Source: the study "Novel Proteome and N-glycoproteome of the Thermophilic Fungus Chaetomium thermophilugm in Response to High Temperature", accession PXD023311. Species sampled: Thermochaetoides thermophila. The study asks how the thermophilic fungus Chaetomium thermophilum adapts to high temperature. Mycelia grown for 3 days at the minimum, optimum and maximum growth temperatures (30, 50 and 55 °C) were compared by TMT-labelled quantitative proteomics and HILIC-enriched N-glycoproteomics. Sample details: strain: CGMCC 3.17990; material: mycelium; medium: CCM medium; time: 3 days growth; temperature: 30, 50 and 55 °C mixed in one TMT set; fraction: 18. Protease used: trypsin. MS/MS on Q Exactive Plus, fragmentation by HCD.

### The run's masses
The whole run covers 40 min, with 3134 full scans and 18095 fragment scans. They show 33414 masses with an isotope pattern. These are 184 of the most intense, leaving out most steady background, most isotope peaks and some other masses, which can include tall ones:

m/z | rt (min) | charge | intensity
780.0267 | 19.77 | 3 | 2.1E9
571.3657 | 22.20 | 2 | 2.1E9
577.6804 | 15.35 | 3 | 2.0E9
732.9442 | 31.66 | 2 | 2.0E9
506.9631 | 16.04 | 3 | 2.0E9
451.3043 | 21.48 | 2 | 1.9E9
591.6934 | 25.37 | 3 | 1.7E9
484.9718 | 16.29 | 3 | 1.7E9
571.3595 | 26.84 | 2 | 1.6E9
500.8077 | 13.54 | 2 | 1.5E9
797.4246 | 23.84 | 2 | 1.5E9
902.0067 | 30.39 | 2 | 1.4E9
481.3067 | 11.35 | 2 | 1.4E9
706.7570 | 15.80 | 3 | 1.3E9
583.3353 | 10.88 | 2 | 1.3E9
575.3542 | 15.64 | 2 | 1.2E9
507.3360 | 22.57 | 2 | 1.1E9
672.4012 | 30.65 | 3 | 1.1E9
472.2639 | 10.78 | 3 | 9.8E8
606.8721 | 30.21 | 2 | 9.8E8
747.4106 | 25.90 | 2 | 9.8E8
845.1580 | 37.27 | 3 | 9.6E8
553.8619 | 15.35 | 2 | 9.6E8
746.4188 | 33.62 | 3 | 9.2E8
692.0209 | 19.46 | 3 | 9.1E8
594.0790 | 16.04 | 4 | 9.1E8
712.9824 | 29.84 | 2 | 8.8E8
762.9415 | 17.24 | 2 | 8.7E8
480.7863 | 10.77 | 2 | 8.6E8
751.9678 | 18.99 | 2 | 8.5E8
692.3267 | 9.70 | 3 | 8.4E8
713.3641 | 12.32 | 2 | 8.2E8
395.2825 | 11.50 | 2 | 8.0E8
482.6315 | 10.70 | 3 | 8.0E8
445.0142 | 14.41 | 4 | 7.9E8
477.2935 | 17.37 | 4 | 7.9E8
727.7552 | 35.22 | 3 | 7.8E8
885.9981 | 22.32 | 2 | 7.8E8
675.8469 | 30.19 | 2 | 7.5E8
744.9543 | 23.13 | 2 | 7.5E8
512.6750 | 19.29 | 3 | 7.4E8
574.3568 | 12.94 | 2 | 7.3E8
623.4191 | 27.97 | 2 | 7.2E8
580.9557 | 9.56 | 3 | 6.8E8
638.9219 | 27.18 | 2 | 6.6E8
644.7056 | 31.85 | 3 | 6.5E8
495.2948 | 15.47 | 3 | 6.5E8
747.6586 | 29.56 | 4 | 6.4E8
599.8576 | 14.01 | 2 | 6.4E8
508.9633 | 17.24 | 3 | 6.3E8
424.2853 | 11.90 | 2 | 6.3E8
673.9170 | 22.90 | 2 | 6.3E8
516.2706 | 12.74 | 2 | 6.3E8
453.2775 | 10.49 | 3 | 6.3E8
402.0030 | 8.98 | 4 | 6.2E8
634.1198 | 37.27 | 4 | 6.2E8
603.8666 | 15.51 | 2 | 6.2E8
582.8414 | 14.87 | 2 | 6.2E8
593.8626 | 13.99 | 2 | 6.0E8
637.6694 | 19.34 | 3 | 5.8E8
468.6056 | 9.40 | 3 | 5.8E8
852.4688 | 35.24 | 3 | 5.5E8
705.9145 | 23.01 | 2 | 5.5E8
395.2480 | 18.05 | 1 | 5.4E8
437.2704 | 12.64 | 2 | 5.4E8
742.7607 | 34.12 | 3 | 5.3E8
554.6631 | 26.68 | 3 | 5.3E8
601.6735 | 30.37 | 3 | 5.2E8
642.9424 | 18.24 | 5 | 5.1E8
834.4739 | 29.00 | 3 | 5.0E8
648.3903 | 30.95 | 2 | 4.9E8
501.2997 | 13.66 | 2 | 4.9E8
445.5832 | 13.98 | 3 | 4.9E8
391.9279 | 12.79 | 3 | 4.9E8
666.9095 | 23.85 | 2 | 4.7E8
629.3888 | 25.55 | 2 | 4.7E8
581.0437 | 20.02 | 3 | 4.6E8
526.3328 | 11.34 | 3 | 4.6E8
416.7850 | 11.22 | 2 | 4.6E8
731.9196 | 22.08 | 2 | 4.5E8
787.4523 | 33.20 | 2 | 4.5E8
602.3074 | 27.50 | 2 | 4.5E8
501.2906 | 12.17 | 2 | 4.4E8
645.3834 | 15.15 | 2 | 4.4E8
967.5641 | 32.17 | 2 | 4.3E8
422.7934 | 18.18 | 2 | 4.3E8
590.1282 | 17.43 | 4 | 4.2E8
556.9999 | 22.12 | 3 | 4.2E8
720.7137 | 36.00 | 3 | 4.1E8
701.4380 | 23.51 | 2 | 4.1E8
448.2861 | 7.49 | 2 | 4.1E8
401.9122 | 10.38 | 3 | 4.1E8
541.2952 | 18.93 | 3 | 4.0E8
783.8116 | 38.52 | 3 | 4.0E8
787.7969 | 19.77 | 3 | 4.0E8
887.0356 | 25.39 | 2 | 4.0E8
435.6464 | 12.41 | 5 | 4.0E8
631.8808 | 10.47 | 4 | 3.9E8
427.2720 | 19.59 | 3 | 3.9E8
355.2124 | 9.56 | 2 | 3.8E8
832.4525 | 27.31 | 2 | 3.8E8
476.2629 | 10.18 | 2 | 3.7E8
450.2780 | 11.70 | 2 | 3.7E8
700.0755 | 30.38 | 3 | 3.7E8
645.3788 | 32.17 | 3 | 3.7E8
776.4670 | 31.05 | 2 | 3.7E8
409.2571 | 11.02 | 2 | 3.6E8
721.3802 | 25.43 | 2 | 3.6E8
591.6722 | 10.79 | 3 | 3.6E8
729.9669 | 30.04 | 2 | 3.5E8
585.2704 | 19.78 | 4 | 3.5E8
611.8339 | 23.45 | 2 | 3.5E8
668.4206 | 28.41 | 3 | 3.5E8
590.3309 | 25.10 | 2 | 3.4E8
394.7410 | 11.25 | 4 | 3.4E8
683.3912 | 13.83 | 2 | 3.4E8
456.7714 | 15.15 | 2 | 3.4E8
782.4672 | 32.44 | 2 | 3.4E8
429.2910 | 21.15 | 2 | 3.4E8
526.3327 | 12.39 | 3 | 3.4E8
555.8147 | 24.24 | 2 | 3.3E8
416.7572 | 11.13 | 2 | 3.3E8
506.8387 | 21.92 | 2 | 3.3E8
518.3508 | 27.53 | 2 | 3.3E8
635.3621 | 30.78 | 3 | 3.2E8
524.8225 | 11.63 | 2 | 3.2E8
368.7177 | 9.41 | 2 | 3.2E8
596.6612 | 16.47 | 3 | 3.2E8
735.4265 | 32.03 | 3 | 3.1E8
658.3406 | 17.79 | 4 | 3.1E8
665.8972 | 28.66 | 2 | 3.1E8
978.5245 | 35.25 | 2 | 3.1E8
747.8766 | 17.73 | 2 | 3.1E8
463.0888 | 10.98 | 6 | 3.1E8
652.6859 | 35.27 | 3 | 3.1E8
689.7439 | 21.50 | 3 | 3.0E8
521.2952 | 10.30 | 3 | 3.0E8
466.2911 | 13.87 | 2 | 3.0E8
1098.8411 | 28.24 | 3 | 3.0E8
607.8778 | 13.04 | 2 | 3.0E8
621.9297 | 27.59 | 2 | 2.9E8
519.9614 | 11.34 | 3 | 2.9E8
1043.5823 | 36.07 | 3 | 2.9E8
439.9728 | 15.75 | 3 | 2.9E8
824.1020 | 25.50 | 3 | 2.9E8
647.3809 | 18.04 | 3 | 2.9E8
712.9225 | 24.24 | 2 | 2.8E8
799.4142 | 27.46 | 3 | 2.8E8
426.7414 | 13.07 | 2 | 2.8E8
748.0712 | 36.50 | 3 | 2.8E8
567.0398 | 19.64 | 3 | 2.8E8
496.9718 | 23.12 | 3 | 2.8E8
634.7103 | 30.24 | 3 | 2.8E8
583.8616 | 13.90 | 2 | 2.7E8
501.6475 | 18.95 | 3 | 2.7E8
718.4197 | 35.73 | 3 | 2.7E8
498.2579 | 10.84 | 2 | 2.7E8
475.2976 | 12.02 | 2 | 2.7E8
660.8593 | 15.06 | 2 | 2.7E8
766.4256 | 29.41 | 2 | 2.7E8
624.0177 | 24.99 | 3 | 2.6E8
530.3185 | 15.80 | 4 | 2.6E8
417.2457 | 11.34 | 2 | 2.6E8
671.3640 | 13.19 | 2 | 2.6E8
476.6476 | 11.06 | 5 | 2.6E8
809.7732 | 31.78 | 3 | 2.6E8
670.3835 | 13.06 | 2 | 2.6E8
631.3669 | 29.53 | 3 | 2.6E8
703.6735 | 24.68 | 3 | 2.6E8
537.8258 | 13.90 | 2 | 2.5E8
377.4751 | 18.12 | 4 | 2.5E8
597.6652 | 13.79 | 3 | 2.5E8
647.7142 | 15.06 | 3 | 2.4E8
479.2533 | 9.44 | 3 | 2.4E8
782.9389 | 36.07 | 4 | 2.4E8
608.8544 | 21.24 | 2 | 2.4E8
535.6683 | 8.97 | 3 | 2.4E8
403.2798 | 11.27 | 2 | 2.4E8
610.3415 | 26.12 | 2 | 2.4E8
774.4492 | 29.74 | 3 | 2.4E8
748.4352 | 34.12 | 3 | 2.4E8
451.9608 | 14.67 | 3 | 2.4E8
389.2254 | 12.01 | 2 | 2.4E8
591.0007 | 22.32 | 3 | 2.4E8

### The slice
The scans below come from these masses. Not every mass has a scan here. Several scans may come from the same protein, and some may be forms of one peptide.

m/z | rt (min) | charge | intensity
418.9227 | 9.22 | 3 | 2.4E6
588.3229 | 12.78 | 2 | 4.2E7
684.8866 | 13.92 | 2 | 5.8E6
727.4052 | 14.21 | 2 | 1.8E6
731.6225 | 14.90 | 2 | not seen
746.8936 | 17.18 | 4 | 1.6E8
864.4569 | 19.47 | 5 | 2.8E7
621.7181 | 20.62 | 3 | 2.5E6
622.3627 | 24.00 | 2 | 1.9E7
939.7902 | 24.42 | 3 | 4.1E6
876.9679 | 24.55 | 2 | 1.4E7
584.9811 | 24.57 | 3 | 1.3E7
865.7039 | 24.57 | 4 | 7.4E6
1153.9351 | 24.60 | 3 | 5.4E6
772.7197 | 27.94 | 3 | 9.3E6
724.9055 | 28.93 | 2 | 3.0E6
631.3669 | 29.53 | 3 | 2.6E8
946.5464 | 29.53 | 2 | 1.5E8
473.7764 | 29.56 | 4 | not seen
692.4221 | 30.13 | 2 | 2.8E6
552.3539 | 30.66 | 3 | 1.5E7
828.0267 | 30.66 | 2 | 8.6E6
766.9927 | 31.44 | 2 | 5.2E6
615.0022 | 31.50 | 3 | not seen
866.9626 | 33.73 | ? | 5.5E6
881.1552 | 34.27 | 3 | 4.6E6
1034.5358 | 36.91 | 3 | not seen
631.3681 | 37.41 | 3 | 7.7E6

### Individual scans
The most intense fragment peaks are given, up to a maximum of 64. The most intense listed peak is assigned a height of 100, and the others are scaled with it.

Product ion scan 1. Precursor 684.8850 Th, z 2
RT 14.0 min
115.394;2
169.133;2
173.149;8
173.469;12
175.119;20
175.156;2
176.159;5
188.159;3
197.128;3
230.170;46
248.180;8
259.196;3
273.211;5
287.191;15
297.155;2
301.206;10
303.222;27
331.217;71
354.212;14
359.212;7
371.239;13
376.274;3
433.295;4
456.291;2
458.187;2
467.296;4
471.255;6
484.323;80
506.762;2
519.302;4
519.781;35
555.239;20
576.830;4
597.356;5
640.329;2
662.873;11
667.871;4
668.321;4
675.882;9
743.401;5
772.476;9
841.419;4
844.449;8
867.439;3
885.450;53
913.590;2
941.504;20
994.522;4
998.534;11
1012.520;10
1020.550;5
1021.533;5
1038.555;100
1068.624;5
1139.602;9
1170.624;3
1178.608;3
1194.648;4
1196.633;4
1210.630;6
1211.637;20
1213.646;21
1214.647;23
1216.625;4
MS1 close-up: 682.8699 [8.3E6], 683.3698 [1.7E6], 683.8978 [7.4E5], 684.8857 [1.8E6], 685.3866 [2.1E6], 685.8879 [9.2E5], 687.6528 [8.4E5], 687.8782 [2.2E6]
What each peak is:
| m/z | ion |
|---|---|
| 169.133 | internal PV-CO |
| 175.119 | y1 |
| 197.128 | internal PV |
| 230.170 | tag ion |
| 303.222 | a1 |
| 331.217 | b1 |
| 354.212 | y3-NH3 |
| 371.239 | y3 |
| 458.187 | internal PTGSD |
| 467.296 | y4-NH3 |
| 471.255 | y9^2+ |
| 484.323 | y4 |
| 519.781 | y10^2+ |
| 555.239 | internal PPTGSD |
| 675.882 | parent-H2O^2+ |
| 743.401 | y7 |
| 844.449 | y8 |
| 867.439 | b7-H2O |
| 885.450 | b7 |
| 941.504 | y9 |
| 998.534 | b8 |
| 1020.550 | y10-H2O |
| 1021.533 | y10-NH3 |
| 1038.555 | y10 |
| 1194.648 | b10 |
Ranking:
1. (tmt)-TPPTGSDIPVR (0.99)

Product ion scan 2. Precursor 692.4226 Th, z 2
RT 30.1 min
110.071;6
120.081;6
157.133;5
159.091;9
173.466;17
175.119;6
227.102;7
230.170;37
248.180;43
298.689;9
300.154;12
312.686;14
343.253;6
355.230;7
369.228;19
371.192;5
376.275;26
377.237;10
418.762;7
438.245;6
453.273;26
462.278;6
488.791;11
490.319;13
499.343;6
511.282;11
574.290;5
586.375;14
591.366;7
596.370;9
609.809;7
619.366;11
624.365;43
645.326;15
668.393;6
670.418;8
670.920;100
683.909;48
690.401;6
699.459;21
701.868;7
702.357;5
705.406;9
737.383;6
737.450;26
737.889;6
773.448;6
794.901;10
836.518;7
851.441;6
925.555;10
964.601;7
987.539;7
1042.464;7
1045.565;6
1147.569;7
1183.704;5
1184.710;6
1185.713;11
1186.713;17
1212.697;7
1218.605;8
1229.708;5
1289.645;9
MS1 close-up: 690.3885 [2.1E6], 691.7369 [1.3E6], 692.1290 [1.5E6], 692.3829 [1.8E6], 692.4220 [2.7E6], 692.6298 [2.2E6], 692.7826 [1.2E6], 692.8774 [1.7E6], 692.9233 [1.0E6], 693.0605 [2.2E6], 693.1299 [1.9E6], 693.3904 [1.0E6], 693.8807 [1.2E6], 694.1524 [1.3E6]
What each peak is: no assignments
Ranking: not identified

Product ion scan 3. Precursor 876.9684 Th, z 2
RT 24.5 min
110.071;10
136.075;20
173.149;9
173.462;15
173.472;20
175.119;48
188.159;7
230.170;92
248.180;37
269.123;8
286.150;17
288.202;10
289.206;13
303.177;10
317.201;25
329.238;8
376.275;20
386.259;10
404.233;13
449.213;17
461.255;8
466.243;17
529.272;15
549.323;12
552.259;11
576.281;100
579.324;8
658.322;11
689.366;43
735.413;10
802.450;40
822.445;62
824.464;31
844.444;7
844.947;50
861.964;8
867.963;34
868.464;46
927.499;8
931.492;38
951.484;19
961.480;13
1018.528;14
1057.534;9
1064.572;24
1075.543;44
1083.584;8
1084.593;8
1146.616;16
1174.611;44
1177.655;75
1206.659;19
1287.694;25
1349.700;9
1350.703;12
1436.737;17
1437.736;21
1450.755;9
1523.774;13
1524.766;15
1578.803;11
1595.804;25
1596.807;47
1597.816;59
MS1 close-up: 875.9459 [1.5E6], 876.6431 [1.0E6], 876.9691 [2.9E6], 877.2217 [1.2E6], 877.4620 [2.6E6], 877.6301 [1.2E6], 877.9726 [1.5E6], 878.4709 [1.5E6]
What each peak is:
| m/z | ion |
|---|---|
| 136.075 | imm(Y) |
| 175.119 | y1 |
| 230.170 | tag ion |
| 286.150 | y2-NH3 |
| 289.206 | a1 |
| 303.177 | y2 |
| 317.201 | b1 |
| 404.233 | b2 |
| 449.213 | y3-NH3 |
| 461.255 | b3 |
| 466.243 | y3 |
| 576.281 | b4 |
| 579.324 | y4 |
| 689.366 | b5 |
| 735.413 | y6 |
| 802.450 | b6 |
| 822.445 | y7 |
| 867.963 | parent-H2O^2+ |
| 868.464 | parent-H2O^2+ iso1 |
| 931.492 | b7 |
| 951.484 | y8 |
| 1018.528 | b8 |
| 1057.534 | b9-H2O |
| 1064.572 | y9 |
| 1075.543 | b9 |
| 1146.616 | a10 |
| 1174.611 | b10 |
| 1177.655 | y10 |
| 1287.694 | b11 |
| 1349.700 | y12 |
| 1350.703 | y12 iso1 |
| 1436.737 | y13 |
| 1437.736 | y13 iso1 |
| 1450.755 | b12 |
| 1578.803 | b13 |
Ranking:
1. (tmt)-SSGDLLESGVLYQR (0.99)

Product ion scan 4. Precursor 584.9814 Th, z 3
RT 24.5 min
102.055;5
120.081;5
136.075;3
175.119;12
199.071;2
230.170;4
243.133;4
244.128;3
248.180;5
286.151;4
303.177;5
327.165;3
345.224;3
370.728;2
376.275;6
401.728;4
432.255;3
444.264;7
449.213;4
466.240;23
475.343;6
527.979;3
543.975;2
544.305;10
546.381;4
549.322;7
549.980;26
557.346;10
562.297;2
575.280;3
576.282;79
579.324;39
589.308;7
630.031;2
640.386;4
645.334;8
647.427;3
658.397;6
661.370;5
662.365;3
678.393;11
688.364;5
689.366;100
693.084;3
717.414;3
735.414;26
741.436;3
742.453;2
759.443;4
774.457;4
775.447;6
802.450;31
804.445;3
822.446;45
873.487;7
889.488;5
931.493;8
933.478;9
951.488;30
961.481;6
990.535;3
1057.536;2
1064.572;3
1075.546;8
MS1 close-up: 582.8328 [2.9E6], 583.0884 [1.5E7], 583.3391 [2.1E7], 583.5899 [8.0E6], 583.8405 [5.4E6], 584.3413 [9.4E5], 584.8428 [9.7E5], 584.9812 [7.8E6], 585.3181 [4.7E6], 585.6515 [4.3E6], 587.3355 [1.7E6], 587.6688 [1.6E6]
The same neutral mass as scan 3, at another charge and at about the same time. Recurring here: scan 3's y1, y2, y3, y4, y6, y7, y8 and y9.
What each peak is:
| m/z | ion |
|---|---|
| 102.055 | imm(E) |
| 136.075 | imm(Y) |
| 175.119 | y1 |
| 230.170 | tag ion |
| 243.133 | internal LE |
| 244.128 | internal SGV |
| 286.151 | y2-NH3 |
| 303.177 | y2 |
| 449.213 | y3-NH3 |
| 466.240 | y3 |
| 562.297 | y4-NH3 |
| 576.282 | b4 |
| 579.324 | y4 |
| 661.370 | y5-NH3 |
| 678.393 | y5 |
| 689.366 | b5 |
| 735.414 | y6 |
| 774.457 | a6 |
| 802.450 | b6 |
| 822.446 | y7 |
| 931.493 | b7 |
| 933.478 | y8-H2O |
| 951.488 | y8 |
| 1057.536 | b9-H2O |
| 1064.572 | y9 |
| 1075.546 | b9 |
Ranking:
1. (tmt)-SSGDLLESGVLYQR (0.99)

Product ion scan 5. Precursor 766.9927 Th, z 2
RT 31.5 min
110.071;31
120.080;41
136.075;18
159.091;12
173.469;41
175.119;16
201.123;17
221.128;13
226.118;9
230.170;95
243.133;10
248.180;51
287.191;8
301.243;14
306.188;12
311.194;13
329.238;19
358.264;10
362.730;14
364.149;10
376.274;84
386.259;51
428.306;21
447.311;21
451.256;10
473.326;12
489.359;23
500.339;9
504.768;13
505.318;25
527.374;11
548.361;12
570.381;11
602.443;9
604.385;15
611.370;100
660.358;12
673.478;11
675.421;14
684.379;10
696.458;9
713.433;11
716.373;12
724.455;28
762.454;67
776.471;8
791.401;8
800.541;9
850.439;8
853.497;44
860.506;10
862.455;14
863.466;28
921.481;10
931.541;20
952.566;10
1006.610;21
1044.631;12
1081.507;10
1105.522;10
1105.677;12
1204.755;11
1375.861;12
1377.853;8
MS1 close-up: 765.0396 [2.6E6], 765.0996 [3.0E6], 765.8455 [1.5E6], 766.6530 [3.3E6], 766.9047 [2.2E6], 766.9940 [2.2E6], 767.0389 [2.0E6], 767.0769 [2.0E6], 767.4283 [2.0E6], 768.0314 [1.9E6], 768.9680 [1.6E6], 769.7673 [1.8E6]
What each peak is:
| m/z | ion |
|---|---|
| 120.080 | imm(F) |
| 230.170 | tag ion |
| 301.243 | a1 |
| 329.238 | b1 |
| 358.264 | y1-H2O |
| 376.274 | y1 |
| 428.306 | b2 |
| 489.359 | y2 |
| 527.374 | b3 |
| 602.443 | y3 |
| 673.478 | y4 |
| 713.433 | b5 |
| 860.506 | b6 |
| 931.541 | b7 |
| 1006.610 | y7 |
| 1044.631 | b8 |
| 1105.677 | y8 |
| 1204.755 | y9 |
Ranking:
1. (tmt)-VVVGEFAIIK(tmt) (0.99)

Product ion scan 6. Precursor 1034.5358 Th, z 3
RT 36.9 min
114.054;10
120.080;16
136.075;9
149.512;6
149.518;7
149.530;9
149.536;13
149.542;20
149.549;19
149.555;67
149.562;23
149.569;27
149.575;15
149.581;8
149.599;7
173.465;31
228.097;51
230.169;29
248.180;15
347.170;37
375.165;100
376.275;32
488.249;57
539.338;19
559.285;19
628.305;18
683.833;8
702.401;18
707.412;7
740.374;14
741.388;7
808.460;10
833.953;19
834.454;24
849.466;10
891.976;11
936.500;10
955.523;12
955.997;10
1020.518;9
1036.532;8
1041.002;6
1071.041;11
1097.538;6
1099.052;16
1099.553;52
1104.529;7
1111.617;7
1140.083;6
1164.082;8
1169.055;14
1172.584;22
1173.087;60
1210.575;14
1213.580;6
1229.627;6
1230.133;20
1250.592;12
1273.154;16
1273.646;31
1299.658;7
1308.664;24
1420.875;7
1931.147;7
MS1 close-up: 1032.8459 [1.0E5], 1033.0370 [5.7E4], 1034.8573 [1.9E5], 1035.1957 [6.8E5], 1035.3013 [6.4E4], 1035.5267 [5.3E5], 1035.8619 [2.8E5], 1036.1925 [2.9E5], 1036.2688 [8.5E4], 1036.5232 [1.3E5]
What each peak is: no assignments
Ranking: no confident match

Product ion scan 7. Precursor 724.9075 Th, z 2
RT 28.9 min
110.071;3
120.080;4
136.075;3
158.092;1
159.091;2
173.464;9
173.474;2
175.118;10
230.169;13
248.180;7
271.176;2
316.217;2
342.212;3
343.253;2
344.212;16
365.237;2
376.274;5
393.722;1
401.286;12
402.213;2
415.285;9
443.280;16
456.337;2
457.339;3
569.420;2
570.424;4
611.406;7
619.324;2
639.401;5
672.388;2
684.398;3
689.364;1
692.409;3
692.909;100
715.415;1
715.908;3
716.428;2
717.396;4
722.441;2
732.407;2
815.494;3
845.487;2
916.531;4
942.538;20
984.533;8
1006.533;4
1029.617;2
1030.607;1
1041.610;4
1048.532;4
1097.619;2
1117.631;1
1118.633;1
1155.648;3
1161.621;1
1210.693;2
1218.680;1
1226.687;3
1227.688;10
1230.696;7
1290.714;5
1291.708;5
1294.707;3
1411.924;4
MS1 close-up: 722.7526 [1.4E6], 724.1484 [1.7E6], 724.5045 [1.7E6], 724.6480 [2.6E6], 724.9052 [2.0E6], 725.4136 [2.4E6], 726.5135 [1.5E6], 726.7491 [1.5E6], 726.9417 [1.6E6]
What each peak is:
| m/z | ion |
|---|---|
| 120.080 | imm(F) |
| 158.092 | y1-NH3 |
| 175.118 | y1 |
| 230.169 | tag ion |
| 271.176 | y2-NH3 |
| 316.217 | a1 |
| 344.212 | b1 |
| 401.286 | y3 |
| 415.285 | a2 |
| 443.280 | b2 |
| 611.406 | a4 |
| 639.401 | b4 |
| 692.909 | parent-CH4SO^2+ |
| 715.908 | parent-H2O^2+ |
| 722.441 | b5-CH4SO |
| 845.487 | y7-CH4SO |
| 942.538 | y8-CH4SO |
| 984.533 | b7-CH4SO |
| 1006.533 | y8 |
| 1041.610 | y9-CH4SO |
| 1048.532 | b7 |
| 1097.619 | b8-CH4SO |
| 1161.621 | b8 |
| 1210.693 | b9-CH4SO |
Ranking:
1. (tmt)-NVPVM(ox)FDLLR (0.99)

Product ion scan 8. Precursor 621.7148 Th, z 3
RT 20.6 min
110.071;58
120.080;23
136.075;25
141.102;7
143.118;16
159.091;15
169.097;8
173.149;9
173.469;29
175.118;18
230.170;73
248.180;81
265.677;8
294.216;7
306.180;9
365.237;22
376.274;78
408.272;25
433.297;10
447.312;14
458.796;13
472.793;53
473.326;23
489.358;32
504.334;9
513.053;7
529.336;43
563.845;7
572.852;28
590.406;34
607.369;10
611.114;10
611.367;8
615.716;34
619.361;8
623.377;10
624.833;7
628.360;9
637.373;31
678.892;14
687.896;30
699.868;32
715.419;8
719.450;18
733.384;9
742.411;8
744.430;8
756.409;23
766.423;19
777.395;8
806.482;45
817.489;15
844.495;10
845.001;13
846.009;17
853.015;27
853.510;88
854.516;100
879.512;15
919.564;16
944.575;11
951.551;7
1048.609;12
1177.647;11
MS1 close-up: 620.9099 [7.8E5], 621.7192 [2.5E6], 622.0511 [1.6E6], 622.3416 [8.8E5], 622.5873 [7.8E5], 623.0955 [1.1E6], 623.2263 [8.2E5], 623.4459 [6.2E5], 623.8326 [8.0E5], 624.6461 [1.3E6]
What each peak is:
| m/z | ion |
|---|---|
| 230.170 | tag ion |
| 294.216 | b1^2+ |
| 376.274 | y1 |
| 408.272 | b3^2+ |
| 472.793 | b4^2+ |
| 489.358 | y2 |
| 529.336 | b5^2+ |
| 563.845 | b6-H2O^2+ |
| 572.852 | b6^2+ |
| 590.406 | y3 |
| 615.716 | parent-H2O^3+ |
| 637.373 | b7^2+ |
| 678.892 | b8-H2O^2+ |
| 687.896 | b8^2+ |
| 719.450 | y4 |
| 744.430 | b9^2+ |
| 806.482 | y5 |
| 919.564 | y6 |
| 944.575 | b4 |
| 1048.609 | y7 |
| 1177.647 | y8 |
Ranking:
1. (tmt)-K(tmt)VEELSETLK(tmt) (0.99)

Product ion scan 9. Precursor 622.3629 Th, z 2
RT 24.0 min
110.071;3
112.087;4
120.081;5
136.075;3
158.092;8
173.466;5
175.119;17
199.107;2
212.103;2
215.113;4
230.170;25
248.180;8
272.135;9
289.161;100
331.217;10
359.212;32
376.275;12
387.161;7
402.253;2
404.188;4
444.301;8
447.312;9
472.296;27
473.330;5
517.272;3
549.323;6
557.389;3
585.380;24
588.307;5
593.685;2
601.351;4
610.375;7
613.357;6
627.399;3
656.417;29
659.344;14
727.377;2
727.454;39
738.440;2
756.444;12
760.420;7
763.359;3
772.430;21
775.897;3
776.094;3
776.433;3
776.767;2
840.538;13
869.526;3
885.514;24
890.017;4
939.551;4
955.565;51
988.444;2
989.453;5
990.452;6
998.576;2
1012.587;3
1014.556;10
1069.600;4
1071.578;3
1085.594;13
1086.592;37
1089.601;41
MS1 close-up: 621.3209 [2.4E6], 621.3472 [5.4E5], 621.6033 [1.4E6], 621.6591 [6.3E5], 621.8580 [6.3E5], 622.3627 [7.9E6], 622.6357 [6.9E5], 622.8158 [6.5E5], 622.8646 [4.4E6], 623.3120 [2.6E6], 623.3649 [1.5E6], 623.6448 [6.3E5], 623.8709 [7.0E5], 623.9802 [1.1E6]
What each peak is:
| m/z | ion |
|---|---|
| 112.087 | imm(R-NH3) |
| 158.092 | y1-NH3 |
| 175.119 | y1 |
| 215.113 | y2-NH3 |
| 230.170 | tag ion |
| 272.135 | y3-NH3 |
| 289.161 | y3 |
| 331.217 | a1 |
| 359.212 | b1 |
| 387.161 | y4-NH3 |
| 404.188 | y4 |
| 444.301 | a2 |
| 472.296 | b2 |
| 517.272 | y5 |
| 557.389 | a3 |
| 585.380 | b3 |
| 588.307 | y6 |
| 613.357 | parent-H2O^2+ |
| 656.417 | b4 |
| 659.344 | y7 |
| 727.454 | b5 |
| 772.430 | y8 |
| 840.538 | b6 |
| 885.514 | y9 |
| 955.565 | b7 |
| 1012.587 | b8 |
| 1069.600 | b9 |
Ranking:
1. (tmt)-EIIAAIDGGR (0.99)

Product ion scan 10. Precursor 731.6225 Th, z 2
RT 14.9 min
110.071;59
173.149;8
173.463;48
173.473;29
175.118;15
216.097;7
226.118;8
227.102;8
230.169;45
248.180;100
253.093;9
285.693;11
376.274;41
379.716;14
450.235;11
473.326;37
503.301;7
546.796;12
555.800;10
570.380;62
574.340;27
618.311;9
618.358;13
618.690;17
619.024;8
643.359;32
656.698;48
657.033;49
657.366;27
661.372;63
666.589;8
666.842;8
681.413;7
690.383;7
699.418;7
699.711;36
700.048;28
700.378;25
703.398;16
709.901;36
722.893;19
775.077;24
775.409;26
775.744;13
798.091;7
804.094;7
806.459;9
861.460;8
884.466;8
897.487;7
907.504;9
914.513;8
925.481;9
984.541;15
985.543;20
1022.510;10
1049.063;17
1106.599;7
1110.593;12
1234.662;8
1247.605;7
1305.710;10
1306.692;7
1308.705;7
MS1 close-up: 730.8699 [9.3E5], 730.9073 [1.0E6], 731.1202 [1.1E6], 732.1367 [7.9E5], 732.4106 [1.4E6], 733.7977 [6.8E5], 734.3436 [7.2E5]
What each peak is: no assignments
Ranking: not identified

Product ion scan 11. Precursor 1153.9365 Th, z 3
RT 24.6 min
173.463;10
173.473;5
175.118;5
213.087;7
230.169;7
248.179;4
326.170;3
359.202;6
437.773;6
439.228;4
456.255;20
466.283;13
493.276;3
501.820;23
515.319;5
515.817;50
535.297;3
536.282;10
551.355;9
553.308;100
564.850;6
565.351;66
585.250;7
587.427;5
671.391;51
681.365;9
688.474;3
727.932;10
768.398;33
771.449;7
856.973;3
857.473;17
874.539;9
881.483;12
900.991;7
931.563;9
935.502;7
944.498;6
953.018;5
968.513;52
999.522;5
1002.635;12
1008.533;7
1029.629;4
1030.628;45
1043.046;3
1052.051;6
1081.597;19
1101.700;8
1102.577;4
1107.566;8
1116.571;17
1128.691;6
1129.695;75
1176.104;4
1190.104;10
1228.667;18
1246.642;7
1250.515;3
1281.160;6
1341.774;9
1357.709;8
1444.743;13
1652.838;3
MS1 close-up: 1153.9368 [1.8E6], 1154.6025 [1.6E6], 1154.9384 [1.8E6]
What each peak is:
| m/z | ion |
|---|---|
| 175.118 | y1 |
| 213.087 | internal PD |
| 230.169 | tag ion |
| 326.170 | internal PDL |
| 359.202 | y3 |
| 437.773 | b4^2+ |
| 439.228 | y4-NH3 |
| 456.255 | y4 |
| 466.283 | b5^2+ |
| 515.817 | b6^2+ |
| 535.297 | y5-H2O |
| 536.282 | y5-NH3 |
| 553.308 | y5 |
| 565.351 | b7^2+ |
| 585.250 | internal PDLSGD |
| 587.427 | b1 |
| 671.391 | b9^2+ |
| 681.365 | y6 |
| 688.474 | b2 |
| 727.932 | b10^2+ |
| 768.398 | y7 |
| 771.449 | b11^2+ |
| 857.473 | b13^2+ |
| 874.539 | b4 |
| 881.483 | y8 |
| 900.991 | b14^2+ |
| 931.563 | b5 |
| 935.502 | b15-H2O^2+ |
| 944.498 | b15^2+ |
| 968.513 | y9 |
| 999.522 | b16-H2O^2+ |
| 1002.635 | a6 |
| 1008.533 | b16^2+ |
| 1030.628 | b6 |
| 1043.046 | b17-H2O^2+ |
| 1052.051 | b17^2+ |
| 1081.597 | y10 |
| 1101.700 | a7 |
| 1107.566 | b18-H2O^2+ |
| 1116.571 | b18^2+ |
| 1129.695 | b7 |
| 1190.104 | b19^2+ |
| 1228.667 | y11 |
| 1246.642 | b20^2+ |
| 1281.160 | b21-H2O^2+ |
| 1341.774 | b9 |
| 1357.709 | y12 |
| 1444.743 | y13 |
Ranking:
1. (tmt)-K(tmt)TGEGVVPDLSGDSSQSEFISISQPPPSR (0.99)

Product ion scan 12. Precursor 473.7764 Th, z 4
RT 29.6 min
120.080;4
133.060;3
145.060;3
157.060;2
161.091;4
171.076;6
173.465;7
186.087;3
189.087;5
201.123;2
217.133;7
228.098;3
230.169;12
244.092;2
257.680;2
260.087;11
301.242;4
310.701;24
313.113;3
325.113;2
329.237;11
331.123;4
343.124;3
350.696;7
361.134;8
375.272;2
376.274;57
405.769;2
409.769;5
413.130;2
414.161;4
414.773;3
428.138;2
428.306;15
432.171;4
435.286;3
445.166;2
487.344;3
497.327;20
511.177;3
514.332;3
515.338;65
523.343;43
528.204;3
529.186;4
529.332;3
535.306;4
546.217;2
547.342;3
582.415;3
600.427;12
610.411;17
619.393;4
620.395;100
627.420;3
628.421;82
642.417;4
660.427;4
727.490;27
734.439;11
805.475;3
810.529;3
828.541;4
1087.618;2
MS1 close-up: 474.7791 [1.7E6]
What each peak is:
| m/z | ion |
|---|---|
| 120.080 | imm(F) |
| 145.060 | internal SG |
| 161.091 | internal TS-CO |
| 171.076 | internal TS-H2O |
| 186.087 | internal AN |
| 189.087 | internal TS |
| 201.123 | internal SL |
| 230.169 | tag ion |
| 244.092 | internal GDA |
| 260.087 | internal SGD |
| 301.242 | a1 |
| 310.701 | y3^2+ |
| 329.237 | b1 |
| 331.123 | internal SGDA |
| 361.134 | internal TSGD |
| 376.274 | y1 |
| 428.306 | b2 |
| 487.344 | a3 |
| 497.327 | b3-H2O |
| 515.338 | b3 |
| 523.343 | y2 |
| 600.427 | a4 |
| 610.411 | b4-H2O |
| 620.395 | y3 |
| 628.421 | b4 |
| 727.490 | b5 |
| 734.439 | y4 |
| 805.475 | y5 |
| 810.529 | b6-H2O |
| 828.541 | b6 |
| 1087.618 | b9 |
Ranking:
1. (tmt)-VVSLVTSGDANPFK(tmt) (0.99)

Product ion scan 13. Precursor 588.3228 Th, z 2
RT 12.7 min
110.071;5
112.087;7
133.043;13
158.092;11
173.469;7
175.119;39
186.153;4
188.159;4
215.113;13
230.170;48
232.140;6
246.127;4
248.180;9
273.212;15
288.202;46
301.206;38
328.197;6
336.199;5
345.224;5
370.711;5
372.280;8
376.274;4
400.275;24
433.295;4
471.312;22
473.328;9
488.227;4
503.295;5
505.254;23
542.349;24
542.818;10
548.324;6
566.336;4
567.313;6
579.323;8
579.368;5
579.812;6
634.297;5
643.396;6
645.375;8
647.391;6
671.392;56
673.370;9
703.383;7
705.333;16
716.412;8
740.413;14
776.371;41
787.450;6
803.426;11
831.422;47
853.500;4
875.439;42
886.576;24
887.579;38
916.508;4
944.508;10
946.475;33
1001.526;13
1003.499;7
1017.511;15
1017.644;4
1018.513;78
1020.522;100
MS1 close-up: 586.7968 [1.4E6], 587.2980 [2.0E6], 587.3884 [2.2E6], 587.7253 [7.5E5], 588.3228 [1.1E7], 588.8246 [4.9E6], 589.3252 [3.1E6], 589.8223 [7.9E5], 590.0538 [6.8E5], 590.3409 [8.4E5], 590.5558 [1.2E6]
What each peak is:
| m/z | ion |
|---|---|
| 112.087 | imm(R-NH3) |
| 133.043 | imm(C(cam)) |
| 158.092 | y1-NH3 |
| 175.119 | y1 |
| 215.113 | y2-NH3 |
| 230.170 | tag ion |
| 232.140 | y2 |
| 273.212 | a1 |
| 301.206 | b1 |
| 328.197 | y3-NH3 |
| 345.224 | y3 |
| 372.280 | a2 |
| 400.275 | b2 |
| 471.312 | b3 |
| 488.227 | y4-NH3 |
| 505.254 | y4 |
| 542.349 | b4 |
| 579.323 | parent-H2O^2+ |
| 579.812 | parent-NH3^2+ |
| 634.297 | y5 |
| 643.396 | a5 |
| 671.392 | b5 |
| 705.333 | y6 |
| 776.371 | y7 |
| 803.426 | a6 |
| 831.422 | b6 |
| 875.439 | y8 |
| 916.508 | a7 |
| 944.508 | b7 |
| 1001.526 | b8 |
Ranking:
1. (tmt)-AVAAEC(cam)IGR (0.99)

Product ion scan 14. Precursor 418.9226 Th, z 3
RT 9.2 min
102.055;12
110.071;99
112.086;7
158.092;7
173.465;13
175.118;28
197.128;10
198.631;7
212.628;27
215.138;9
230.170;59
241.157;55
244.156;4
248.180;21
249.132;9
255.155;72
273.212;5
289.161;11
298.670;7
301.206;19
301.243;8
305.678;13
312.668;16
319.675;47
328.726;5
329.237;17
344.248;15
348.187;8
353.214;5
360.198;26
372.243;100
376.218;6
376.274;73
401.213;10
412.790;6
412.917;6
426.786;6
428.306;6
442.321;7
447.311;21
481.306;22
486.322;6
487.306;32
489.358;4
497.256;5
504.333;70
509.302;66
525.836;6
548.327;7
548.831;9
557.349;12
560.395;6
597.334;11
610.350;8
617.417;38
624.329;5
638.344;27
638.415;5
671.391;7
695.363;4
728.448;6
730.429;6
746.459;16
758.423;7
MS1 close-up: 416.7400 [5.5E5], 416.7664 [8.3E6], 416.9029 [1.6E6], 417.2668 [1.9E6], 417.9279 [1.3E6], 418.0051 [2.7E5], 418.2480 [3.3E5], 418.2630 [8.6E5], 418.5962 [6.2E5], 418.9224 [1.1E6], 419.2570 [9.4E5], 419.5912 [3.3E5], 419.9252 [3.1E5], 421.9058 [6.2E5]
What each peak is:
| m/z | ion |
|---|---|
| 102.055 | imm(E) |
| 110.071 | imm(H) |
| 230.170 | tag ion |
| 244.156 | y2-NH3^2+ |
| 255.155 | b3^2+ |
| 273.212 | a1 |
| 301.206 | b1 |
| 319.675 | b4^2+ |
| 344.248 | a2 |
| 372.243 | b2 |
| 376.218 | b5^2+ |
| 376.274 | y1 |
| 412.917 | parent-H2O^3+ |
| 481.306 | a3 |
| 486.322 | y2-H2O |
| 487.306 | y2-NH3 |
| 504.333 | y2 |
| 509.302 | b3 |
| 610.350 | a4 |
| 617.417 | y3 |
| 638.344 | b4 |
| 728.448 | y4-H2O |
| 746.459 | y4 |
Ranking:
1. (tmt)-AAHELQK(tmt) (0.99)

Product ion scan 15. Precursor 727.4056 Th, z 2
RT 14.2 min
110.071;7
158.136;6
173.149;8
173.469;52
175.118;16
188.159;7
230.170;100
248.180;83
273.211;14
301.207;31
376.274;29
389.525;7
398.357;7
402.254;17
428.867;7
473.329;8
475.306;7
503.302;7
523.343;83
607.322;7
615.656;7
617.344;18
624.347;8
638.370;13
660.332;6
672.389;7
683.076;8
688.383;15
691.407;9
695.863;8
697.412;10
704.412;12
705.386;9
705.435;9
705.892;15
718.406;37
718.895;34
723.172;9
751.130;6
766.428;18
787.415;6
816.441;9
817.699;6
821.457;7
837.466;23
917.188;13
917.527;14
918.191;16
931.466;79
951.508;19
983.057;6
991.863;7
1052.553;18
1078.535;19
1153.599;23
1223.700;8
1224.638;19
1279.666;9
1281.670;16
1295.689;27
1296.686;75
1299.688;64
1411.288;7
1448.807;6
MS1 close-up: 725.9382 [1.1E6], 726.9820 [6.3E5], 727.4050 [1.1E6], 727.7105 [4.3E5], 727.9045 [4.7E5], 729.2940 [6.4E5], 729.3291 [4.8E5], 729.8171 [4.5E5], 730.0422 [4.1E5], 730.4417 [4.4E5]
What each peak is:
| m/z | ion |
|---|---|
| 230.170 | tag ion |
| 273.211 | a1 |
| 301.207 | b1 |
| 376.274 | y1 |
| 402.254 | b2 |
| 475.306 | a3 |
| 503.302 | b3 |
| 523.343 | y2 |
| 617.344 | b4 |
| 638.370 | y3 |
| 688.383 | b5 |
| 718.406 | parent-H2O^2+ |
| 718.895 | parent-NH3^2+ |
| 766.428 | y4 |
| 816.441 | b6 |
| 837.466 | y5 |
| 931.466 | b7 |
| 951.508 | y6 |
| 1052.553 | y7 |
| 1078.535 | b8 |
| 1153.599 | y8 |
Ranking:
1. (tmt)-ATTNAQDFK(tmt) (0.99)

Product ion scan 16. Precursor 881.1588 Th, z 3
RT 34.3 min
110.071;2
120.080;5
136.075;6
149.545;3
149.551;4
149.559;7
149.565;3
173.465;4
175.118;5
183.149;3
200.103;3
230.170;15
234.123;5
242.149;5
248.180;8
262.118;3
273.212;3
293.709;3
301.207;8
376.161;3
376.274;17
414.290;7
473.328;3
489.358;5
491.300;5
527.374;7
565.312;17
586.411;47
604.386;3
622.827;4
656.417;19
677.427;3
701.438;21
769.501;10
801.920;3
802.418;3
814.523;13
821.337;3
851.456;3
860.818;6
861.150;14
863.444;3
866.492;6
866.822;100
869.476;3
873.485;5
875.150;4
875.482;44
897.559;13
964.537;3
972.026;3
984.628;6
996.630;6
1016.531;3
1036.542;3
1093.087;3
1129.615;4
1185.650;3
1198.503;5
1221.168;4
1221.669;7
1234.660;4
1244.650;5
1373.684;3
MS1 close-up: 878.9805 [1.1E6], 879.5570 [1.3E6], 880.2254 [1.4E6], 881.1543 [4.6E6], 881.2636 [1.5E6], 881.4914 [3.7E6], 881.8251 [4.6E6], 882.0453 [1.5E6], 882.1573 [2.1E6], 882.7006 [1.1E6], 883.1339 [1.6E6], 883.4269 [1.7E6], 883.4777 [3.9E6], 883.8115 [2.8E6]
What each peak is: no assignments
Ranking: not identified

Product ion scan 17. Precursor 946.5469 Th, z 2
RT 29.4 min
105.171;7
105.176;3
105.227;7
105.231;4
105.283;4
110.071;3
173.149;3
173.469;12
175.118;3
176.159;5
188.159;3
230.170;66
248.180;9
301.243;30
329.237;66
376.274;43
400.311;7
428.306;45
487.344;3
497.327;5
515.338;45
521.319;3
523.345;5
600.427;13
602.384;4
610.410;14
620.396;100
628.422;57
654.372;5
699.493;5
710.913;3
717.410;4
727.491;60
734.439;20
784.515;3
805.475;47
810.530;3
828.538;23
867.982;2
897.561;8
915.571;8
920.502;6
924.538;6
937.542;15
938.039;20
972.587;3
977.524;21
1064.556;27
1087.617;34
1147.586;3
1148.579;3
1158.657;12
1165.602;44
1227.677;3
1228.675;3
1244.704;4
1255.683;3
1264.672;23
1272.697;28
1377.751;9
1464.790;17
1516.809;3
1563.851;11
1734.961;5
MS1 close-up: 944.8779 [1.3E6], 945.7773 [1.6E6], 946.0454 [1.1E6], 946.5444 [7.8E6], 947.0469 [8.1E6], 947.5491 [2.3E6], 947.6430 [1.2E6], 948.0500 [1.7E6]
The same neutral mass as scan 12, in a different charge state and at about the same time. The peaks in common include that scan's b5, b6, b9, y1, y2, y3, y4 and y5.
What each peak is:
| m/z | ion |
|---|---|
| 230.170 | tag ion |
| 301.243 | a1 |
| 329.237 | b1 |
| 376.274 | y1 |
| 400.311 | a2 |
| 428.306 | b2 |
| 487.344 | a3 |
| 497.327 | b3-H2O |
| 515.338 | b3 |
| 523.345 | y2 |
| 600.427 | a4 |
| 602.384 | y3-H2O |
| 610.410 | b4-H2O |
| 620.396 | y3 |
| 628.422 | b4 |
| 699.493 | a5 |
| 717.410 | y4-NH3 |
| 727.491 | b5 |
| 734.439 | y4 |
| 805.475 | y5 |
| 810.530 | b6-H2O |
| 828.538 | b6 |
| 897.561 | b7-H2O |
| 915.571 | b7 |
| 920.502 | y6 |
| 937.542 | parent-H2O^2+ |
| 938.039 | parent-NH3^2+ |
| 972.587 | b8 |
| 977.524 | y7 |
| 1064.556 | y8 |
| 1087.617 | b9 |
| 1147.586 | y9-H2O |
| 1148.579 | y9-NH3 |
| 1158.657 | b10 |
| 1165.602 | y9 |
| 1244.704 | a11 |
| 1264.672 | y10 |
| 1272.697 | b11 |
| 1377.751 | y11 |
| 1464.790 | y12 |
| 1516.809 | b13 |
| 1563.851 | y13 |
Ranking:
1. (tmt)-VVSLVTSGDANPFK(tmt) (0.99)

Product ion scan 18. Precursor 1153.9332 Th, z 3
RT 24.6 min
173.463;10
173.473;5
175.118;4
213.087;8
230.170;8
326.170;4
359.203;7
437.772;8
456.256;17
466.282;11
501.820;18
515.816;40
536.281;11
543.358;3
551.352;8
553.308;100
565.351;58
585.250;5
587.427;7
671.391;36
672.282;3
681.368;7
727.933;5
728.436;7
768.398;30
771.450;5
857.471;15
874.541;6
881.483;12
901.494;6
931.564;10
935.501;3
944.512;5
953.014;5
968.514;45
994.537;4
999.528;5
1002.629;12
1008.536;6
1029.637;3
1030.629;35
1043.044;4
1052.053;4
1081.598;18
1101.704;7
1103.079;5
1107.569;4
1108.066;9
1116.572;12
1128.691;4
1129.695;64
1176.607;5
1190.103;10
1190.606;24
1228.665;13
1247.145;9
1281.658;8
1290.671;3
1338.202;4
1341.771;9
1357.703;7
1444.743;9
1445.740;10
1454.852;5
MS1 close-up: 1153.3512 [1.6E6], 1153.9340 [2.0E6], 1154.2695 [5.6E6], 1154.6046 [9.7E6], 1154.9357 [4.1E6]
Same precursor as scan 11 and at about the same time. The peaks in common include scan 11's y6, y7, y8, y9, y10, y11, y12 and y13.
What each peak is:
| m/z | ion |
|---|---|
| 175.118 | y1 |
| 213.087 | internal PD |
| 230.170 | tag ion |
| 326.170 | internal PDL |
| 359.203 | y3 |
| 437.772 | b4^2+ |
| 456.256 | y4 |
| 466.282 | b5^2+ |
| 515.816 | b6^2+ |
| 536.281 | y5-NH3 |
| 553.308 | y5 |
| 565.351 | b7^2+ |
| 585.250 | internal PDLSGD |
| 587.427 | b1 |
| 671.391 | b9^2+ |
| 681.368 | y6 |
| 727.933 | b10^2+ |
| 728.436 | b10^2+ iso1 |
| 768.398 | y7 |
| 771.450 | b11^2+ |
| 857.471 | b13^2+ |
| 874.541 | b4 |
| 881.483 | y8 |
| 931.564 | b5 |
| 935.501 | b15-H2O^2+ |
| 944.512 | b15^2+ |
| 968.514 | y9 |
| 999.528 | b16-H2O^2+ |
| 1002.629 | a6 |
| 1008.536 | b16^2+ |
| 1030.629 | b6 |
| 1043.044 | b17-H2O^2+ |
| 1052.053 | b17^2+ |
| 1081.598 | y10 |
| 1101.704 | a7 |
| 1107.569 | b18-H2O^2+ |
| 1108.066 | b18-NH3^2+ |
| 1116.572 | b18^2+ |
| 1129.695 | b7 |
| 1190.103 | b19^2+ |
| 1190.606 | b19^2+ iso1 |
| 1228.665 | y11 |
| 1281.658 | b21-NH3^2+ |
| 1338.202 | b22-NH3^2+ |
| 1341.771 | b9 |
| 1357.703 | y12 |
| 1444.743 | y13 |
| 1445.740 | b24-NH3^2+ |
| 1454.852 | b10 |
Ranking:
1. (tmt)-K(tmt)TGEGVVPDLSGDSSQSEFISISQPPPSR (0.99)

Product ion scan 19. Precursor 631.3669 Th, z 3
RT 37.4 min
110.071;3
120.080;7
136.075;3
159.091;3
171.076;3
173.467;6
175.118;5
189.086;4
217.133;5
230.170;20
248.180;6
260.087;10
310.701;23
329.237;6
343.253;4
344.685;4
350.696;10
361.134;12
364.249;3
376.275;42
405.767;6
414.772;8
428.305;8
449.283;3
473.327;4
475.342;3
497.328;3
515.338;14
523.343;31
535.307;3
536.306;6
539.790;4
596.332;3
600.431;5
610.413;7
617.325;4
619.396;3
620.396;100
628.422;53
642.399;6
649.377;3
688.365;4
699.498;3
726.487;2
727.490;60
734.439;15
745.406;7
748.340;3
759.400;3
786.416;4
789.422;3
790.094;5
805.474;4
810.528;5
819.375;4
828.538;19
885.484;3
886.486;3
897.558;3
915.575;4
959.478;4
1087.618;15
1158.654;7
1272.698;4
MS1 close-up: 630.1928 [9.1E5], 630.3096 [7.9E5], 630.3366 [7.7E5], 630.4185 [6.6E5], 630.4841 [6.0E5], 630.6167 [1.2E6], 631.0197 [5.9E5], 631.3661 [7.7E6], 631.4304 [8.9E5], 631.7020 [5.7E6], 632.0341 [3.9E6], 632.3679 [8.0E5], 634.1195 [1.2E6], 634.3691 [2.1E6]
Same neutral mass as scan 17, at another charge, but 8 min later. Recurring here: scan 17's b9, b10, b11, y1, y2, y3, y4 and y5.
What each peak is:
| m/z | ion |
|---|---|
| 120.080 | imm(F) |
| 171.076 | internal TS-H2O |
| 189.086 | internal TS |
| 230.170 | tag ion |
| 260.087 | internal SGD |
| 310.701 | y3^2+ |
| 329.237 | b1 |
| 361.134 | internal TSGD |
| 376.275 | y1 |
| 428.305 | b2 |
| 497.328 | b3-H2O |
| 515.338 | b3 |
| 523.343 | y2 |
| 600.431 | a4 |
| 610.413 | b4-H2O |
| 620.396 | y3 |
| 628.422 | b4 |
| 699.498 | a5 |
| 727.490 | b5 |
| 734.439 | y4 |
| 805.474 | y5 |
| 810.528 | b6-H2O |
| 828.538 | b6 |
| 897.558 | b7-H2O |
| 915.575 | b7 |
| 1087.618 | b9 |
| 1158.654 | b10 |
| 1272.698 | b11 |
Ranking:
1. (tmt)-VVSLVTSGDANPFK(tmt) (0.99)

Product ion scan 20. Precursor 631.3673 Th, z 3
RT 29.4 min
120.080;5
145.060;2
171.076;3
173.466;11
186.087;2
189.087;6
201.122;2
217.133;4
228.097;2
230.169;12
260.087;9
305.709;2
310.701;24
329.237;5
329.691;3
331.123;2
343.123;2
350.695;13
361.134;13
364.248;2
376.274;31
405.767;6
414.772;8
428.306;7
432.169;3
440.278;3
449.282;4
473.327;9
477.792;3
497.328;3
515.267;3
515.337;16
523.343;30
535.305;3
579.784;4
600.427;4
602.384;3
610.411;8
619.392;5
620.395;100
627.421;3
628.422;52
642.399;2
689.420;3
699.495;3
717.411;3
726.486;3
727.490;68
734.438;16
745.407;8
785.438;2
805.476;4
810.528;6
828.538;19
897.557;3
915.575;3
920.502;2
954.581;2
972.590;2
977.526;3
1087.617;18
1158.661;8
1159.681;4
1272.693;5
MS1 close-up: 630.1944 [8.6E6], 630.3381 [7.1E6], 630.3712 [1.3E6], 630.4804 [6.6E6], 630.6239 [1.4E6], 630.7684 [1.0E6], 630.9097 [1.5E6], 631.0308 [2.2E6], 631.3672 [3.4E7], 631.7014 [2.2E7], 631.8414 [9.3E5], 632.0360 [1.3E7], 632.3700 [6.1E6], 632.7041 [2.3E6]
Same neutral mass as scan 17, in a different charge state and at about the same time. Recurring here: scan 17's b11, y1, y2, y3, y4, y5, y6 and y7.
What each peak is:
| m/z | ion |
|---|---|
| 120.080 | imm(F) |
| 145.060 | internal SG |
| 171.076 | internal TS-H2O |
| 186.087 | internal AN |
| 189.087 | internal TS |
| 201.122 | internal SL |
| 230.169 | tag ion |
| 260.087 | internal SGD |
| 310.701 | y3^2+ |
| 329.237 | b1 |
| 331.123 | internal SGDA |
| 361.134 | internal TSGD |
| 376.274 | y1 |
| 428.306 | b2 |
| 497.328 | b3-H2O |
| 515.337 | b3 |
| 523.343 | y2 |
| 600.427 | a4 |
| 602.384 | y3-H2O |
| 610.411 | b4-H2O |
| 620.395 | y3 |
| 628.422 | b4 |
| 699.495 | a5 |
| 717.411 | y4-NH3 |
| 727.490 | b5 |
| 734.438 | y4 |
| 805.476 | y5 |
| 810.528 | b6-H2O |
| 828.538 | b6 |
| 897.557 | b7-H2O |
| 915.575 | b7 |
| 920.502 | y6 |
| 954.581 | b8-H2O |
| 972.590 | b8 |
| 977.526 | y7 |
| 1087.617 | b9 |
| 1158.661 | b10 |
| 1272.693 | b11 |
Ranking:
1. (tmt)-VVSLVTSGDANPFK(tmt) (0.99)

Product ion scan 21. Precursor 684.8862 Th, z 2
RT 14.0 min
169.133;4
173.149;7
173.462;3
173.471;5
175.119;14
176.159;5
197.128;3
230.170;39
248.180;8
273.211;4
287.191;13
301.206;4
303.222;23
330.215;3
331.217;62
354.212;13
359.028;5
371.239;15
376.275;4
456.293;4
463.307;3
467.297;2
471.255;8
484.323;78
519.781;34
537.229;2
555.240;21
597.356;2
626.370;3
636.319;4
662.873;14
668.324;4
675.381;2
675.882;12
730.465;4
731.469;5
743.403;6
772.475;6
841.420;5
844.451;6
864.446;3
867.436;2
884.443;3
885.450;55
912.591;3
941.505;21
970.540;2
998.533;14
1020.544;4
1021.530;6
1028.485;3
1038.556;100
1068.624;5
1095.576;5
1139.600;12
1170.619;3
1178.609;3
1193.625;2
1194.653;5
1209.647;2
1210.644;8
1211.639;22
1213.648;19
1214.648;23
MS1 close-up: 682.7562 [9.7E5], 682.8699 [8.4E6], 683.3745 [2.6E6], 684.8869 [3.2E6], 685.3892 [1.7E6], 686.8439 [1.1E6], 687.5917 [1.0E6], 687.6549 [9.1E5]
The same precursor as scan 1 and at about the same time. The peaks in common include scan 1's y3, y4, y7, y8, y9, y9^2+, y10 and y10^2+.
What each peak is:
| m/z | ion |
|---|---|
| 169.133 | internal PV-CO |
| 175.119 | y1 |
| 197.128 | internal PV |
| 230.170 | tag ion |
| 303.222 | a1 |
| 331.217 | b1 |
| 354.212 | y3-NH3 |
| 371.239 | y3 |
| 467.297 | y4-NH3 |
| 471.255 | y9^2+ |
| 484.323 | y4 |
| 519.781 | y10^2+ |
| 555.240 | internal PPTGSD |
| 626.370 | b4 |
| 675.882 | parent-H2O^2+ |
| 743.403 | y7 |
| 844.451 | y8 |
| 867.436 | b7-H2O |
| 885.450 | b7 |
| 941.505 | y9 |
| 970.540 | a8 |
| 998.533 | b8 |
| 1020.544 | y10-H2O |
| 1021.530 | y10-NH3 |
| 1038.556 | y10 |
| 1095.576 | b9 |
| 1194.653 | b10 |
Ranking:
1. (tmt)-TPPTGSDIPVR (0.99)

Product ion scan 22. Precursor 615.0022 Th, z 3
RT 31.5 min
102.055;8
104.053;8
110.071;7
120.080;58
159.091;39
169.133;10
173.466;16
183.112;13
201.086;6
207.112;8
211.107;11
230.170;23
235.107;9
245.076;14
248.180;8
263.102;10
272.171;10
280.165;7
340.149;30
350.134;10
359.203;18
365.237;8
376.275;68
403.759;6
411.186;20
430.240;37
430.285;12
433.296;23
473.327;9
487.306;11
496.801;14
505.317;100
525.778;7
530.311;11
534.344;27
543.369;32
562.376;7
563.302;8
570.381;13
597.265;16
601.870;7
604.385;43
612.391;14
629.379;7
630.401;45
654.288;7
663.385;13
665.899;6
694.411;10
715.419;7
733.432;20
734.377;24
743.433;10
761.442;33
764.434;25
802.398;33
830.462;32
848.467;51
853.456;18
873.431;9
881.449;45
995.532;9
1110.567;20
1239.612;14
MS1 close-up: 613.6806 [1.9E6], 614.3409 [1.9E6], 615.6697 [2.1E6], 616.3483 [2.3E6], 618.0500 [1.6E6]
What each peak is:
| m/z | ion |
|---|---|
| 102.055 | imm(E) |
| 104.053 | imm(M) |
| 120.080 | imm(F) |
| 207.112 | internal SF-CO |
| 230.170 | tag ion |
| 235.107 | internal SF |
| 245.076 | internal DE |
| 263.102 | internal FD |
| 350.134 | internal SFD |
| 376.275 | y1 |
| 430.285 | b2 |
| 487.306 | y2-H2O |
| 505.317 | y2 |
| 543.369 | b3 |
| 604.385 | y3 |
| 612.391 | b4-H2O |
| 630.401 | b4 |
| 715.419 | y4-H2O |
| 733.432 | y4 |
| 743.433 | b5-H2O |
| 761.442 | b5 |
| 830.462 | b6-H2O |
| 848.467 | b6 |
| 995.532 | b7 |
| 1110.567 | b8 |
| 1239.612 | b9 |
Ranking:
1. (tmt)-SLLSMSFDEVEK(tmt) (0.99)

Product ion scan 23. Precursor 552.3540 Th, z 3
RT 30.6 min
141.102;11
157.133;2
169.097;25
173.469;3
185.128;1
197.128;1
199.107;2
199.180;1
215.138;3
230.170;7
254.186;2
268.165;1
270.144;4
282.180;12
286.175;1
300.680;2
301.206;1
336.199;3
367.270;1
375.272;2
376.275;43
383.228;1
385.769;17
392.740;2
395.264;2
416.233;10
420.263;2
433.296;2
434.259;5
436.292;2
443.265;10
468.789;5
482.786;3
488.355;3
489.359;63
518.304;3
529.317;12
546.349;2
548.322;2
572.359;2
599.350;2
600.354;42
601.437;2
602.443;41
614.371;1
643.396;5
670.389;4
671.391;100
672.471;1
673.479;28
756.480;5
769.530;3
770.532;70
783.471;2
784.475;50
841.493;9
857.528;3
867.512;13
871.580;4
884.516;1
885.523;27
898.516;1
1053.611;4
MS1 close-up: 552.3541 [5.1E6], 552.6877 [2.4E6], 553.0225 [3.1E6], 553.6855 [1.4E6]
What each peak is:
| m/z | ion |
|---|---|
| 141.102 | internal PA-CO |
| 157.133 | internal LA-CO |
| 169.097 | internal PA |
| 185.128 | internal LA |
| 197.128 | internal LT-H2O |
| 199.107 | internal TP |
| 215.138 | internal LT |
| 230.170 | tag ion |
| 268.165 | internal ALT-H2O |
| 270.144 | internal TPA |
| 282.180 | internal PAI |
| 286.175 | internal ALT |
| 301.206 | b1 |
| 376.275 | y1 |
| 383.228 | internal ALTP |
| 385.769 | y5^2+ |
| 395.264 | internal PAII |
| 416.233 | b2 |
| 436.292 | y6^2+ |
| 489.359 | y2 |
| 529.317 | b3 |
| 546.349 | parent-H2O^3+ |
| 572.359 | a4 |
| 600.354 | b4 |
| 602.443 | y3 |
| 643.396 | a5 |
| 671.391 | b5 |
| 673.479 | y4 |
| 756.480 | a6 |
| 770.532 | y5 |
| 784.475 | b6 |
| 857.528 | a7 |
| 867.512 | b7-H2O |
| 871.580 | y6 |
| 885.523 | b7 |
| 1053.611 | b9 |
Ranking:
1. (tmt)-ADLAALTPAIIK(tmt) (0.99)

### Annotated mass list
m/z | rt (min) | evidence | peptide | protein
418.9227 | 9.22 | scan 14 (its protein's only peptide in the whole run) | (tmt)-AAHELQK(tmt) | Uncharacterized protein (G0S132) (rests on one peptide)
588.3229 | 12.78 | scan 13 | (tmt)-AVAAEC(cam)IGR | Putative TATA binding protein interacting protein (G0S784)
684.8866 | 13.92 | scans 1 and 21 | (tmt)-TPPTGSDIPVR | Cyclin-D1-binding protein 1-like N-terminal domain-containing protein (G0S9M3)
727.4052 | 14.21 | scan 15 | (tmt)-ATTNAQDFK(tmt) | Presequence protease, mitochondrial (G0SGG8)
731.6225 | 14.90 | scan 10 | not assigned | -
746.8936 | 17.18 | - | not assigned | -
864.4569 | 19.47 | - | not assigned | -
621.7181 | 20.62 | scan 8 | (tmt)-K(tmt)VEELSETLK(tmt) | Cyclin-D1-binding protein 1-like N-terminal domain-containing protein (G0S9M3)
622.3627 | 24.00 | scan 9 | (tmt)-EIIAAIDGGR | Short-chain dehydrogenase/reductase-like protein (G0RXW7)
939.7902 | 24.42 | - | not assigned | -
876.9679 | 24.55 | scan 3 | (tmt)-SSGDLLESGVLYQR | Putative TATA binding protein interacting protein (G0S784)
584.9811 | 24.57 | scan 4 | (tmt)-SSGDLLESGVLYQR | Putative TATA binding protein interacting protein (G0S784)
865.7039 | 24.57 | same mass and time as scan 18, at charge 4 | (tmt)-K(tmt)TGEGVVPDLSGDSSQSEFISISQPPPSR | Putative TATA binding protein interacting protein (G0S784)
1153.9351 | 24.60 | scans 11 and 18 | (tmt)-K(tmt)TGEGVVPDLSGDSSQSEFISISQPPPSR | Putative TATA binding protein interacting protein (G0S784)
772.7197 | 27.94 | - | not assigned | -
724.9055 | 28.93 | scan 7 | (tmt)-NVPVM(ox)FDLLR | Presequence protease, mitochondrial (G0SGG8)
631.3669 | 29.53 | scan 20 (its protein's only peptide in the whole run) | (tmt)-VVSLVTSGDANPFK(tmt) | Dienelactone hydrolase domain-containing protein (G0S1E4) (rests on one peptide)
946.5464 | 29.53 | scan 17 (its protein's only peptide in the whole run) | (tmt)-VVSLVTSGDANPFK(tmt) | Dienelactone hydrolase domain-containing protein (G0S1E4) (rests on one peptide)
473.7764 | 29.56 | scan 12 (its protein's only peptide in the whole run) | (tmt)-VVSLVTSGDANPFK(tmt) | Dienelactone hydrolase domain-containing protein (G0S1E4) (rests on one peptide)
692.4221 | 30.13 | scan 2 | not assigned | -
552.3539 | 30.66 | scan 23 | (tmt)-ADLAALTPAIIK(tmt) | Putative TATA binding protein interacting protein (G0S784)
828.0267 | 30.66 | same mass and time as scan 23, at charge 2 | (tmt)-ADLAALTPAIIK(tmt) | Putative TATA binding protein interacting protein (G0S784)
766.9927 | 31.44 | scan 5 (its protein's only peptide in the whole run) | (tmt)-VVVGEFAIIK(tmt) | Dynactin subunit 5 (G0SEM9) (rests on one peptide)
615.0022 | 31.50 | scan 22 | (tmt)-SLLSMSFDEVEK(tmt) | Short-chain dehydrogenase/reductase-like protein (G0RXW7)
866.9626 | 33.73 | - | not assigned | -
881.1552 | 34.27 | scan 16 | not assigned | -
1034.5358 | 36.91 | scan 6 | not assigned | -
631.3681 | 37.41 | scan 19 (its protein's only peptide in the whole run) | (tmt)-VVSLVTSGDANPFK(tmt) | Dienelactone hydrolase domain-containing protein (G0S1E4) (rests on one peptide)

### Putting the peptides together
- Scans 1, 8 and 21: 2 peptides of Cyclin-D1-binding protein 1-like N-terminal domain-containing protein (CTHT_0046410, G0S9M3, Chaetomium thermophilum). These scans cover residues 198-207 and 303-313 of its 386 residues.
- Scans 3, 4, 11, 13, 18 and 23: 4 peptides of Putative TATA binding protein interacting protein (CTHT_0027780, G0S784, Chaetomium thermophilum). These scans cover residues 412-425, 455-483, 526-537 and 1061-1069 of its 1353 residues.
- Scans 7 and 15: 2 peptides of Presequence protease, mitochondrial (CTHT_0066280, G0SGG8, Chaetomium thermophilum). These scans cover residues 129-137 and 666-675 of its 1011 residues.
- Scans 9 and 22: 2 peptides of Short-chain dehydrogenase/reductase-like protein (CTHT_0004550, G0RXW7, Chaetomium thermophilum). These scans cover residues 174-185 and 294-303 of its 363 residues.